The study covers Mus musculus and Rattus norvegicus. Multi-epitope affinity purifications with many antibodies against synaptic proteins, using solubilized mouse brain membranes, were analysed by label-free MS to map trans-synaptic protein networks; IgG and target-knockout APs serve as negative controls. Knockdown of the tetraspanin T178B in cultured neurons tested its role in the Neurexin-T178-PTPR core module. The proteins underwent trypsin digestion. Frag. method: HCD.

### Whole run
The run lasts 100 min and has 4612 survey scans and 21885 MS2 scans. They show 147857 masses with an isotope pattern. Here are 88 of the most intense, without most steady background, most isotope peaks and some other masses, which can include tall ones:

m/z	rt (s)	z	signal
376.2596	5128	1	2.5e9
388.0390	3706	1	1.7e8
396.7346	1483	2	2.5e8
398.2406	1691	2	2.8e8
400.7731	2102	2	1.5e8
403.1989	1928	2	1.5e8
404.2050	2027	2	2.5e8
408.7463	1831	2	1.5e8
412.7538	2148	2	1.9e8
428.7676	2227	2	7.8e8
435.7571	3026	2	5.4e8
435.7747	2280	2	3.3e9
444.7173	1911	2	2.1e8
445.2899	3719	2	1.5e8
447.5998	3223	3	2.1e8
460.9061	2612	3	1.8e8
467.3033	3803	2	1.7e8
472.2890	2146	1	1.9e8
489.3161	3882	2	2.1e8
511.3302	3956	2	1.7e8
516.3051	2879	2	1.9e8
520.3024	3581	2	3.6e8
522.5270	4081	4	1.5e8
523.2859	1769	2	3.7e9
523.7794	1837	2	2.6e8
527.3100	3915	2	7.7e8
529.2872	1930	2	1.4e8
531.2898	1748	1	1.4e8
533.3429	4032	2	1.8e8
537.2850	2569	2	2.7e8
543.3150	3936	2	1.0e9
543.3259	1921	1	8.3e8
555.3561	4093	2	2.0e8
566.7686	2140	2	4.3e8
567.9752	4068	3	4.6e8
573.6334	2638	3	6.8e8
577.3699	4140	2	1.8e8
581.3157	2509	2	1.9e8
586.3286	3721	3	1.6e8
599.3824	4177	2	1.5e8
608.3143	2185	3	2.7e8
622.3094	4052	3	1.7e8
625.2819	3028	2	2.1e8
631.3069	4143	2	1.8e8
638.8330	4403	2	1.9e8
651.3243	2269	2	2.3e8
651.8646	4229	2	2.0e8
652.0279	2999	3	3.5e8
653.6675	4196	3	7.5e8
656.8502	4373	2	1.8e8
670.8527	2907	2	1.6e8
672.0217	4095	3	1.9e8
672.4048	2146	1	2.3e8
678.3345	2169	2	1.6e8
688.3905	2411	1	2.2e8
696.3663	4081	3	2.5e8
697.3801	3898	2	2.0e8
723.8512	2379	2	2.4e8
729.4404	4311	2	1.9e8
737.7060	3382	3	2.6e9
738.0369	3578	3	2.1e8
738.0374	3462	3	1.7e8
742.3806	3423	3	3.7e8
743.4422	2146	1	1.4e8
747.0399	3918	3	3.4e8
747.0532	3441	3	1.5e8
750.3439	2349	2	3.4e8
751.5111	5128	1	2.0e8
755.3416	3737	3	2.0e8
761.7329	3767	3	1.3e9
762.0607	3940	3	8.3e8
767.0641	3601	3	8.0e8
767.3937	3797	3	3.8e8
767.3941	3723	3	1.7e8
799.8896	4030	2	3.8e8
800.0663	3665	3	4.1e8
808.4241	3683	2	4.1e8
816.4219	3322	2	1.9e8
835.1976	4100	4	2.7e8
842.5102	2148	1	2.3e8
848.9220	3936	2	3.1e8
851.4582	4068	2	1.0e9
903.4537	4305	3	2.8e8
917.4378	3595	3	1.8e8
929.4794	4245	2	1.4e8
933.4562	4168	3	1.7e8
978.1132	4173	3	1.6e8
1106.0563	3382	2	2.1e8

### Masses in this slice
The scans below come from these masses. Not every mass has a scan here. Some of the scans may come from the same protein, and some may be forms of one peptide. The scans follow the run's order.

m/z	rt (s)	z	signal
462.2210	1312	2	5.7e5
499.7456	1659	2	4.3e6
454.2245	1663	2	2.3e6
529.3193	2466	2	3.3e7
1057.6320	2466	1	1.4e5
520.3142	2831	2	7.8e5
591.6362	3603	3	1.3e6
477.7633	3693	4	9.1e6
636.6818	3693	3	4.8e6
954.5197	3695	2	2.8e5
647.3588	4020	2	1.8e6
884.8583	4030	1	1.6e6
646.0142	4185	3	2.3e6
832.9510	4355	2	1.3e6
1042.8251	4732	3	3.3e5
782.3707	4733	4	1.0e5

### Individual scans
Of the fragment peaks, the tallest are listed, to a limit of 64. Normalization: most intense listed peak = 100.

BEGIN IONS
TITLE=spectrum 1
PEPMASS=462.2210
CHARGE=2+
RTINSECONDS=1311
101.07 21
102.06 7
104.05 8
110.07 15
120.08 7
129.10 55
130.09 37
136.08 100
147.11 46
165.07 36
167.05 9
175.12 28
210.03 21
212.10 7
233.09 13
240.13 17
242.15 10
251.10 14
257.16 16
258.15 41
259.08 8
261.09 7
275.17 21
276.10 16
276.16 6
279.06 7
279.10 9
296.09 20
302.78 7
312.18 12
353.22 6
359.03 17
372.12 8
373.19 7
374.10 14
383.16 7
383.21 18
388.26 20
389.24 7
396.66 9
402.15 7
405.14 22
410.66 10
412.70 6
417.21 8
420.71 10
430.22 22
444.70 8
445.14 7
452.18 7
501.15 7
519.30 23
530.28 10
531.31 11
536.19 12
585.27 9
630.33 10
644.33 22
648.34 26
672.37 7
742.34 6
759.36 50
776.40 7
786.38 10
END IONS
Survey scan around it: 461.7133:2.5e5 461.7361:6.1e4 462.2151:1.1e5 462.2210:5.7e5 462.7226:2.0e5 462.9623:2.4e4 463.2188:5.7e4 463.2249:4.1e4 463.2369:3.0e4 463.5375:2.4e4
Interpretation: M[+15.9949]QEMLQK, probability 0.99
Source protein: Septin-5 (Septin5, Q9Z2Q6, Mus musculus)
What each peak is: 147.11 (y1 +K); 275.17 (y2 +Q); 388.26 (y3 +L); 519.30 (y4 +M); 648.34 (y5 +E); 776.40 (y6 +Q); 276.10 (b2 +M[+15.9949]Q); 405.14 (b3 +E); 536.19 (b4 +M); 129.10 (y1-H2O); 130.09 (y1-NH3); 257.16 (y2-H2O); 258.15 (y2-NH3); 630.33 (y5-H2O); 212.10 (b2-CH4SO); 259.08 (b2-NH3); 585.27 (b5-CH4SO); 430.22 (prec-CH4SO^2); 373.19 (internal MLQ); 101.07 (imm(Q)); 102.06 (imm(E)); 104.05 (imm(M))

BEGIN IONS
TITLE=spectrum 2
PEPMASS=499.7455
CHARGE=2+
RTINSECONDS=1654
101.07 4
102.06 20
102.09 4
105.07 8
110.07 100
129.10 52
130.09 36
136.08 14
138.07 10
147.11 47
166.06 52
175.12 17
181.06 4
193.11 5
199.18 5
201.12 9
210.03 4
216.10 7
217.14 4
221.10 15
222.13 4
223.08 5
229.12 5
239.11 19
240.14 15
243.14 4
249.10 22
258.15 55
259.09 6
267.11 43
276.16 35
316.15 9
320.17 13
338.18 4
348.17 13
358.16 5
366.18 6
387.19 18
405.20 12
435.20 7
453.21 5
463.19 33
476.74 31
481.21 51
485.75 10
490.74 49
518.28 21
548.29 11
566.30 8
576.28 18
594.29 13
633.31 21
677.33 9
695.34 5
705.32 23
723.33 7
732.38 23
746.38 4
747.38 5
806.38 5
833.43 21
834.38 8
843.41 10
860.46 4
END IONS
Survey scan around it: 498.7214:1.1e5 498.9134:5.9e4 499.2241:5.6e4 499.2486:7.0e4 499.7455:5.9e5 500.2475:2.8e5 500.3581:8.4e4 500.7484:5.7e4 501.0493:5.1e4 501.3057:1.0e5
Interpretation: [+27.9949]-HTVDIEEK, probability 0.90
Source protein: Septin-5 (Septin5, Q9Z2Q6, Mus musculus)
What each peak is: 147.11 (y1 +K); 276.16 (y2 +E); 405.20 (y3 +E); 518.28 (y4 +I); 633.31 (y5 +D); 732.38 (y6 +V); 833.43 (y7 +T); 166.06 (b1 +[+27.9949]-H); 267.11 (b2 +T); 366.18 (b3 +V); 481.21 (b4 +D); 594.29 (b5 +I); 723.33 (b6 +E); 129.10 (y1-H2O); 130.09 (y1-NH3); 258.15 (y2-H2O); 387.19 (y3-H2O); 249.10 (b2-H2O); 348.17 (b3-H2O); 463.19 (b4-H2O); 576.28 (b5-H2O); 705.32 (b6-H2O); 138.07 (a1); 239.11 (a2); 338.18 (a3); 453.21 (a4); 566.30 (a5); 695.34 (a6); 490.74 (prec-H2O^2); 201.12 (internal TV); 229.12 (internal DI); 243.14 (internal IE); 259.09 (internal EE); 316.15 (internal TVD); 358.16 (internal DIE); 102.06 (imm(E)); 110.07 (imm(H))

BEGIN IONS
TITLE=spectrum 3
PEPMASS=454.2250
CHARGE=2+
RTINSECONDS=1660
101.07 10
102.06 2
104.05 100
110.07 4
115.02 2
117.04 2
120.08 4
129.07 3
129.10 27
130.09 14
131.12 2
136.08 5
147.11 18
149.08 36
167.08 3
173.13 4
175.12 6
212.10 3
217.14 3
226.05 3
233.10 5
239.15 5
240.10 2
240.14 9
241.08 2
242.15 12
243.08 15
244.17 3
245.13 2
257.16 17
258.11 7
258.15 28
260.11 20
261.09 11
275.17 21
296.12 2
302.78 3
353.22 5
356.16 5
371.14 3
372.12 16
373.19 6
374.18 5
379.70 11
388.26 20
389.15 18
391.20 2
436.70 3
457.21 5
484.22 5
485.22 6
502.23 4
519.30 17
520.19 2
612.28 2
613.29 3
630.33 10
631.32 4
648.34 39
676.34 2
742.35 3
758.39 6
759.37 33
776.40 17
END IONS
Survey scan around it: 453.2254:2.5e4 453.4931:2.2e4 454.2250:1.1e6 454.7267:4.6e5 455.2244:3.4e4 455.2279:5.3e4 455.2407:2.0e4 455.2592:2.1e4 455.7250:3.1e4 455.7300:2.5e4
Against scan 1, this peptide measures about 15.99 Da lighter. Recurring here: scan 1's y1, y2, y3, y4, y5 and y6. Moved by the same mass: that scan's b2 to 260.11, b3 to 389.15, b4 to 520.19.
Interpretation: MQEMLQK, probability 0.99
Source protein: Septin-5 (Septin5, Q9Z2Q6, Mus musculus)
What each peak is: 147.11 (y1 +K); 275.17 (y2 +Q); 388.26 (y3 +L); 519.30 (y4 +M); 648.34 (y5 +E); 776.40 (y6 +Q); 260.11 (b2 +MQ); 389.15 (b3 +E); 520.19 (b4 +M); 129.10 (y1-H2O); 130.09 (y1-NH3); 257.16 (y2-H2O); 258.15 (y2-NH3); 630.33 (y5-H2O); 631.32 (y5-NH3); 758.39 (y6-H2O); 759.37 (y6-NH3); 379.70 (y6-H2O^2); 243.08 (b2-NH3); 371.14 (b3-H2O); 372.12 (b3-NH3); 217.14 (internal ML-CO); 233.10 (internal EM-CO); 240.10 (internal QE-H2O); 242.15 (internal LQ); 245.13 (internal ML); 258.11 (internal QE); 261.09 (internal EM); 356.16 (internal EML-H2O); 373.19 (internal MLQ); 374.18 (internal EML); 101.07 (imm(Q)); 102.06 (imm(E)); 104.05 (imm(M))

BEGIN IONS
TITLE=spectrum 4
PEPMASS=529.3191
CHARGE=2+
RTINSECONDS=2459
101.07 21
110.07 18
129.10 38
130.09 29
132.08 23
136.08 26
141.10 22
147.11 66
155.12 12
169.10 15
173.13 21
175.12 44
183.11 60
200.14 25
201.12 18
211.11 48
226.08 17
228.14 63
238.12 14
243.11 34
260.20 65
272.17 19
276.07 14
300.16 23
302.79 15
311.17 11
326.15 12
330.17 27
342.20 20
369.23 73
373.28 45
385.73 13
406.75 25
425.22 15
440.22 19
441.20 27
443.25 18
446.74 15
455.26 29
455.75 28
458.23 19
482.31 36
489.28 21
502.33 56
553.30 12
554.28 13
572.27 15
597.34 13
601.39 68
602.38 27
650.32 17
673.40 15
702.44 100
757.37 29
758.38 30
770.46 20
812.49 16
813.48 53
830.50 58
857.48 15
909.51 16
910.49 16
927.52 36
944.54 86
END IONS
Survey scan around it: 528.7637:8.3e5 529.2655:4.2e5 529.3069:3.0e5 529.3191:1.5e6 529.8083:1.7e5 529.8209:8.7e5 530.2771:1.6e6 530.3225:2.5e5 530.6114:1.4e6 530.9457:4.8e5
Interpretation: INQTVEILK, probability 0.99
Source protein: Septin-5 (Septin5, Q9Z2Q6, Mus musculus)
What each peak is: 147.11 (y1 +K); 260.20 (y2 +L); 373.28 (y3 +I); 502.33 (y4 +E); 601.39 (y5 +V); 702.44 (y6 +T); 830.50 (y7 +Q); 944.54 (y8 +N); 228.14 (b2 +IN); 129.10 (y1-H2O); 130.09 (y1-NH3); 812.49 (y7-H2O); 813.48 (y7-NH3); 406.75 (y7-H2O^2); 927.52 (y8-NH3); 211.11 (b2-NH3); 440.22 (b4-NH3); 200.14 (a2); 173.13 (internal TV-CO); 183.11 (internal TV-H2O); 201.12 (internal TV); 243.11 (internal NQ); 330.17 (internal TVE); 342.20 (internal VEI); 443.25 (internal TVEI); 458.23 (internal QTVE); 101.07 (imm(Q))

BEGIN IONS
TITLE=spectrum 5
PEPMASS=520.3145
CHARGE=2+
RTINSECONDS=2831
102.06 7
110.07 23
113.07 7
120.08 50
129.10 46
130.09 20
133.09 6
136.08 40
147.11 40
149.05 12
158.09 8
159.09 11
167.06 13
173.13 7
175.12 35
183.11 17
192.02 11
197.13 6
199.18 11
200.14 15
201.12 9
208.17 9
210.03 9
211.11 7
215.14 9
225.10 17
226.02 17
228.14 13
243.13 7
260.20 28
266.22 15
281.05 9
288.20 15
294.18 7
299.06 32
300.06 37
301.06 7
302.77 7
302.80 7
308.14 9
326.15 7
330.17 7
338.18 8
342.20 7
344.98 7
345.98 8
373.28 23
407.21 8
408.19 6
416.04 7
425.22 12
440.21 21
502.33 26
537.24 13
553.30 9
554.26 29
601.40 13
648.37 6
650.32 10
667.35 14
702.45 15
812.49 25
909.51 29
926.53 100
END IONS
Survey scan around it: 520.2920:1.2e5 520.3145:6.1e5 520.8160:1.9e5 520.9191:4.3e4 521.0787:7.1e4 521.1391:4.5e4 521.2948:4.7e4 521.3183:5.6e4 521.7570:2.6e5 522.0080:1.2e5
Interpretation: not identified

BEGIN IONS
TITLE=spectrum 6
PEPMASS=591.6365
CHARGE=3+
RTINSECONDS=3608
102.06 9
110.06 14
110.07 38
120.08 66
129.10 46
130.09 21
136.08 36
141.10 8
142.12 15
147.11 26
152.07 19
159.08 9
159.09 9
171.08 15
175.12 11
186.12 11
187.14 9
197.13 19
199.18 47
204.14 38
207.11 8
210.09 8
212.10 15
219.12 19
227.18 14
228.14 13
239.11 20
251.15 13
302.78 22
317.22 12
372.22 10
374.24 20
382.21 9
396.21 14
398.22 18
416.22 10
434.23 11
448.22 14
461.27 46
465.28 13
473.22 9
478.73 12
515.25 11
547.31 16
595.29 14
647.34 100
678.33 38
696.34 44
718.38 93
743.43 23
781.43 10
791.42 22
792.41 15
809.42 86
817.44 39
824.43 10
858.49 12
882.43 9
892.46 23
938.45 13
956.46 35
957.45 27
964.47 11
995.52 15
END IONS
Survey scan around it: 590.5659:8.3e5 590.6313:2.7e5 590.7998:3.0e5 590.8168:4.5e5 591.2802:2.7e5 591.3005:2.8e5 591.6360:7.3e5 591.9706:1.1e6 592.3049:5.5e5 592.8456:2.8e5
Interpretation: KGFDFTLM[+15.9949]VAGESGLGK, probability 0.99
Source protein: Septin-5 (Septin5, Q9Z2Q6, Mus musculus) (or a close relative)
What each peak is: 147.11 (y1 +K); 204.14 (y2 +G); 317.22 (y3 +L); 374.24 (y4 +G); 461.27 (y5 +S); 647.34 (y7 +GE); 718.38 (y8 +A); 817.44 (y9 +V); 186.12 (b2 +KG); 448.22 (b4 +FD); 595.29 (b5 +F); 696.34 (b6 +T); 809.42 (b7 +L); 956.46 (b8 +M[+15.9949]); 478.73 (b8^2); 129.10 (y1-H2O); 130.09 (y1-NH3); 678.33 (b6-H2O); 791.42 (b7-H2O); 396.21 (b7-H2O^2); 892.46 (b8-CH4SO); 938.45 (b8-H2O); 781.43 (a7); 228.14 (internal VAG); 102.06 (imm(E)); 120.08 (imm(F))

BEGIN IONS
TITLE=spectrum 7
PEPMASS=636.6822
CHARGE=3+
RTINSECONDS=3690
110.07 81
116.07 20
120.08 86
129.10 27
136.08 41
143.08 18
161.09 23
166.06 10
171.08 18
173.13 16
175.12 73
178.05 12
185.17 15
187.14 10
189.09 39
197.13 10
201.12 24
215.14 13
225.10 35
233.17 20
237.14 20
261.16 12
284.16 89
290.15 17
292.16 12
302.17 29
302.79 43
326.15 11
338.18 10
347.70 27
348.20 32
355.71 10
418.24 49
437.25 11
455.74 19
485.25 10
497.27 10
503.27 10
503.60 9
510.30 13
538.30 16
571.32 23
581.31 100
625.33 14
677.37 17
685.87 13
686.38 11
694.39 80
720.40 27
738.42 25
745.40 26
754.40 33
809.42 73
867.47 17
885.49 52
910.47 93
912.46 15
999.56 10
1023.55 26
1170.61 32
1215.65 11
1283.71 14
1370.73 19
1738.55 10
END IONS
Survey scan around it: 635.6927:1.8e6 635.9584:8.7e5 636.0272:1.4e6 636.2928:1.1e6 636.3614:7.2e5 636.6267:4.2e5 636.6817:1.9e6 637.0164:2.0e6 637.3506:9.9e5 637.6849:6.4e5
Interpretation: STLVHSLFLTDLYKDR, probability 0.99
Source protein: Septin-5 (Septin5, Q9Z2Q6, Mus musculus)
What each peak is: 175.12 (y1 +R); 290.15 (y2 +D); 418.24 (y3 +K); 581.31 (y4 +Y); 694.39 (y5 +L); 347.70 (y5^2); 809.42 (y6 +D); 910.47 (y7 +T); 455.74 (y7^2); 1023.55 (y8 +L); 1170.61 (y9 +F); 1283.71 (y10 +L); 1370.73 (y11 +S); 685.87 (y11^2); 754.40 (y12^2 +H); 189.09 (b2 +ST); 302.17 (b3 +L); 538.30 (b5 +VH); 625.33 (b6 +S); 738.42 (b7 +L); 885.49 (b8 +F); 867.47 (b15^2); 677.37 (y5-NH3); 503.27 (y8-H2O^2); 745.40 (y12-H2O^2); 171.08 (b2-H2O); 284.16 (b3-H2O); 720.40 (b7-H2O); 161.09 (a2); 510.30 (a5); 173.13 (internal SL-CO); 187.14 (internal TL-CO); 197.13 (internal TL-H2O); 201.12 (internal SL); 215.14 (internal TL); 225.10 (internal HS); 233.17 (internal LF-CO); 237.14 (internal VH); 261.16 (internal LF); 292.16 (internal YK); 338.18 (internal HSL); 348.20 (internal SLF); 437.25 (internal LVHS); 485.25 (internal HSLF); 110.07 (imm(H)); 120.08 (imm(F)); 136.08 (imm(Y))

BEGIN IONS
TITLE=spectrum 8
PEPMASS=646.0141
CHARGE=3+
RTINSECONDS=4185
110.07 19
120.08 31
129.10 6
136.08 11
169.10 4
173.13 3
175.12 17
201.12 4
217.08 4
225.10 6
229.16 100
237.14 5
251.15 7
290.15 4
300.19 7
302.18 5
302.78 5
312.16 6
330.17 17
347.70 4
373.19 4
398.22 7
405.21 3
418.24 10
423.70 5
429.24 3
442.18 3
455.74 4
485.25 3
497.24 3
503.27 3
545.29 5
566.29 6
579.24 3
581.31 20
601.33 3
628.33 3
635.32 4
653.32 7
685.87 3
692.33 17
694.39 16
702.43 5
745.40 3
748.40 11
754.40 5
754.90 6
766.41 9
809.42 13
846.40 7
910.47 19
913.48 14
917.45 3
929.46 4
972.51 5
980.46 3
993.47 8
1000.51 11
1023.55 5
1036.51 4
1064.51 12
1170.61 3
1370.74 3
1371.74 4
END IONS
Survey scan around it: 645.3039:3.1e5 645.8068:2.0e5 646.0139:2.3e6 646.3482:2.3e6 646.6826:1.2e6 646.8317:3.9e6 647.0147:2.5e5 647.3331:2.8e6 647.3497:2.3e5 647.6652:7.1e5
Against scan 7, this peptide measures about 28.00 Da heavier. Recurring here: that scan's y6, y7, y7^2, y8, y9, y11, y11^2 and y12^2. Shifted by that mass: scan 7's b2 to 217.08, b3 to 330.17, b5 to 566.29, b6 to 653.32, b7 to 766.41.
Interpretation: [+27.9949]-STLVHSLFLTDLYKDR, probability 0.85
Source protein: Septin-5 (Septin5, Q9Z2Q6, Mus musculus)
What each peak is: 175.12 (y1 +R); 290.15 (y2 +D); 418.24 (y3 +K); 581.31 (y4 +Y); 694.39 (y5 +L); 347.70 (y5^2); 809.42 (y6 +D); 405.21 (y6^2); 910.47 (y7 +T); 455.74 (y7^2); 1023.55 (y8 +L); 1170.61 (y9 +F); 1370.74 (y11 +SL); 685.87 (y11^2); 754.40 (y12^2 +H); 217.08 (b2 +[+27.9949]-ST); 330.17 (b3 +L); 429.24 (b4 +V); 566.29 (b5 +H); 653.32 (b6 +S); 766.41 (b7 +L); 913.48 (b8 +F); 503.27 (y8-H2O^2); 745.40 (y12-H2O^2); 312.16 (b3-H2O); 635.32 (b6-H2O); 748.40 (b7-H2O); 173.13 (internal SL-CO); 201.12 (internal SL); 225.10 (internal HS); 237.14 (internal VH); 485.25 (internal HSLF); 110.07 (imm(H)); 120.08 (imm(F)); 136.08 (imm(Y)); 754.90 (y12^2 M+1); 1371.74 (y11 M+1)

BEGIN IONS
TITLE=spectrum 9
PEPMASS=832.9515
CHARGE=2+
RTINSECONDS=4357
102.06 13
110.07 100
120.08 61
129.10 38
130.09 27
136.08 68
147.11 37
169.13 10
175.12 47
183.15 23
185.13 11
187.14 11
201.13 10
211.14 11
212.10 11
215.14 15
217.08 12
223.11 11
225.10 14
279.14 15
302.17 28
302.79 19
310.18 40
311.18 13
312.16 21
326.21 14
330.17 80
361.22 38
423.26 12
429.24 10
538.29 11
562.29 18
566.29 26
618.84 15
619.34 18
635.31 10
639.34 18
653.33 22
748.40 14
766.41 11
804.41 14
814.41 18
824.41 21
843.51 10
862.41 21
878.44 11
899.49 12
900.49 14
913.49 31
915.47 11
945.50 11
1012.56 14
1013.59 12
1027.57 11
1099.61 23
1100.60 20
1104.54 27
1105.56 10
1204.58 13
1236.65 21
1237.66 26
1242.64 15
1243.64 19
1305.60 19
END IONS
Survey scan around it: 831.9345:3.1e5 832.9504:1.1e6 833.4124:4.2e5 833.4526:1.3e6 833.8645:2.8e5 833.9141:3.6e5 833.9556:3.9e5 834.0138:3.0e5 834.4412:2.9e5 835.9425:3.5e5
Relative to scan 8, this peptide measures about 271.13 Da lighter. The peaks in common include scan 8's b2, b3, b4, b5, b6, b7 and b8. Shifted by that mass: that scan's y3 to 147.11 (y1 here), y4 to 310.18 (y2 here), y5 to 423.26 (y3 here), y6 to 538.29 (y4 here), y7 to 639.34 (y5 here).
Interpretation: [+27.9949]-STLVHSLFLTDLYK, probability 0.85
Source protein: Septin-5 (Septin5, Q9Z2Q6, Mus musculus)
What each peak is: 147.11 (y1 +K); 310.18 (y2 +Y); 423.26 (y3 +L); 538.29 (y4 +D); 639.34 (y5 +T); 899.49 (y7 +FL); 1099.61 (y9 +SL); 1236.65 (y10 +H); 618.84 (y10^2); 217.08 (b2 +[+27.9949]-ST); 330.17 (b3 +L); 429.24 (b4 +V); 566.29 (b5 +H); 653.33 (b6 +S); 766.41 (b7 +L); 913.49 (b8 +F); 1242.64 (b11 +LTD); 129.10 (y1-H2O); 130.09 (y1-NH3); 312.16 (b3-H2O); 635.31 (b6-H2O); 748.40 (b7-H2O); 302.17 (a3); 187.14 (internal TL-CO); 201.13 (internal SL); 215.14 (internal TL); 225.10 (internal HS); 110.07 (imm(H)); 120.08 (imm(F)); 136.08 (imm(Y)); 619.34 (y10^2 M+1); 1237.66 (y10 M+1); 1243.64 (b11 M+1)

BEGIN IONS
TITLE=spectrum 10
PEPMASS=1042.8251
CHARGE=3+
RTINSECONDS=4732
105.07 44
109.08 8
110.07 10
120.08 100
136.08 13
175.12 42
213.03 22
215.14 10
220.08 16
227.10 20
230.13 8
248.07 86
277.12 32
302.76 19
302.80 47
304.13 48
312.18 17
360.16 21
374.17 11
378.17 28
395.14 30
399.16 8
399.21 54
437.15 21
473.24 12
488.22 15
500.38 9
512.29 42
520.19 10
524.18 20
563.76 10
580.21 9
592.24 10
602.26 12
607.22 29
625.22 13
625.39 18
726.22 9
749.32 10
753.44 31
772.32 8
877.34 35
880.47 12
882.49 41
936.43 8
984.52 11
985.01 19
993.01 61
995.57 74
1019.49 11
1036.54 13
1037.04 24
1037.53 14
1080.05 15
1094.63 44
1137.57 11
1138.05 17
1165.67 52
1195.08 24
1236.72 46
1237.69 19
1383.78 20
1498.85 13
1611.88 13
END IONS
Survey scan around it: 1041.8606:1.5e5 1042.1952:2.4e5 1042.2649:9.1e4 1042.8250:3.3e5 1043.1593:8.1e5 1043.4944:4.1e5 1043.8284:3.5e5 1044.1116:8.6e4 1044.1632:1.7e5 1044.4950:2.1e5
Interpretation: SC[+57.0215]FETIDDSSPEFNNFAAVLEQILSHR, probability 0.99
Source protein: RUN domain-containing protein 3B (Rundc3b, Q6PDC0, Mus musculus)
What each peak is: 175.12 (y1 +R); 312.18 (y2 +H); 399.21 (y3 +S); 512.29 (y4 +L); 625.39 (y5 +I); 753.44 (y6 +Q); 882.49 (y7 +E); 995.57 (y8 +L); 1094.63 (y9 +V); 1165.67 (y10 +A); 1236.72 (y11 +A); 1383.78 (y12 +F); 1611.88 (y14 +NN); 993.01 (y17^2 +PEF); 1036.54 (y18^2 +S); 1080.05 (y19^2 +S); 1137.57 (y20^2 +D); 1195.08 (y21^2 +D); 248.07 (b2 +SC[+57.0215]); 395.14 (b3 +F); 524.18 (b4 +E); 625.22 (b5 +T); 984.52 (y17-NH3^2); 607.22 (b5-H2O); 220.08 (a2); 215.14 (internal TI); 227.10 (internal PE); 277.12 (internal FE); 360.16 (internal FET-H2O); 374.17 (internal PEF); 378.17 (internal FET); 437.15 (internal C[+57.0215]FE); 488.22 (internal PEFN); 602.26 (internal PEFNN); 110.07 (imm(H)); 120.08 (imm(F)); 1037.04 (y18^2 M+1)

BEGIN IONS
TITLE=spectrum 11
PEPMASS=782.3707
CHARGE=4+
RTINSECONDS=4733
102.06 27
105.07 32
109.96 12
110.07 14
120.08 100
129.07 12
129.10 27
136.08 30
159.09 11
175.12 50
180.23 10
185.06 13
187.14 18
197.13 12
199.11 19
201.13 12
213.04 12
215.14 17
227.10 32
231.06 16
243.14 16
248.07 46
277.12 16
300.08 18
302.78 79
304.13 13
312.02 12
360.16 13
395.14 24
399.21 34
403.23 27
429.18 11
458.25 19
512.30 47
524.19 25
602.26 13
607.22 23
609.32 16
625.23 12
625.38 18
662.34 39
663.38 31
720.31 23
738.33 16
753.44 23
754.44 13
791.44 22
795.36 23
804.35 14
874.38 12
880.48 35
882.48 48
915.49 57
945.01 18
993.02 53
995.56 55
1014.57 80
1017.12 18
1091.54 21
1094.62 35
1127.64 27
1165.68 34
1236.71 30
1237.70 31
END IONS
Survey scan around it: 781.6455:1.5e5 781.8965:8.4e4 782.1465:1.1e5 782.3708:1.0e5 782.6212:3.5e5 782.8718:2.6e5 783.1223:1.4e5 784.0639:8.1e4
The same neutral mass as scan 10, at another charge and at about the same time. Shared peaks include that scan's y4, y5, y6, y7, y8, y10, y11 and y17^2.
Interpretation: SC[+57.0215]FETIDDSSPEFNNFAAVLEQILSHR, probability 0.99
Source protein: RUN domain-containing protein 3B (Rundc3b, Q6PDC0, Mus musculus)
What each peak is: 175.12 (y1 +R); 399.21 (y3 +SH); 512.30 (y4 +L); 625.38 (y5 +I); 753.44 (y6 +Q); 882.48 (y7 +E); 995.56 (y8 +L); 1165.68 (y10 +AV); 1236.71 (y11 +A); 993.02 (y17^2); 662.34 (y17^3); 248.07 (b2 +SC[+57.0215]); 395.14 (b3 +F); 524.19 (b4 +E); 625.23 (b5 +T); 607.22 (b5-H2O); 720.31 (b6-H2O); 187.14 (internal TI-CO); 197.13 (internal TI-H2O); 199.11 (internal PE-CO); 201.13 (internal LS); 215.14 (internal TI); 227.10 (internal PE); 231.06 (internal DD); 243.14 (internal LE); 277.12 (internal FE); 102.06 (imm(E)); 110.07 (imm(H)); 120.08 (imm(F))

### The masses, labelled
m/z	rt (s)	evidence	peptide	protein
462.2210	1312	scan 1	M[+15.9949]QEMLQK	Septin5
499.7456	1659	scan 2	[+27.9949]-HTVDIEEK	Septin5
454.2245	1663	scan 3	MQEMLQK	Septin5
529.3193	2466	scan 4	INQTVEILK	Septin5
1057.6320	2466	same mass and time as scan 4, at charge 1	INQTVEILK	Septin5
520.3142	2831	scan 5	not assigned	-
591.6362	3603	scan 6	KGFDFTLM[+15.9949]VAGESGLGK	Septin5 (or a close relative)
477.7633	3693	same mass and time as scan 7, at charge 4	STLVHSLFLTDLYKDR	Septin5
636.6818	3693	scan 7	STLVHSLFLTDLYKDR	Septin5
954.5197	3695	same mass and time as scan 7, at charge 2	STLVHSLFLTDLYKDR	Septin5
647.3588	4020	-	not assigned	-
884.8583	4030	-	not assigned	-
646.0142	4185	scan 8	[+27.9949]-STLVHSLFLTDLYKDR	Septin5
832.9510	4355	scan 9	[+27.9949]-STLVHSLFLTDLYK	Septin5
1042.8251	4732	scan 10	SC[+57.0215]FETIDDSSPEFNNFAAVLEQILSHR	Rundc3b
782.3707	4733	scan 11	SC[+57.0215]FETIDDSSPEFNNFAAVLEQILSHR	Rundc3b

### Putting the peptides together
- Scans 1, 2, 3, 4, 6, 7, 8 and 9: 6 peptides of Septin-5 (Septin5, Q9Z2Q6, Mus musculus). These scans cover residues 41-73, 82-98 and 355-361 of its 369 residues. 1 of the peptides could also come from a close relative.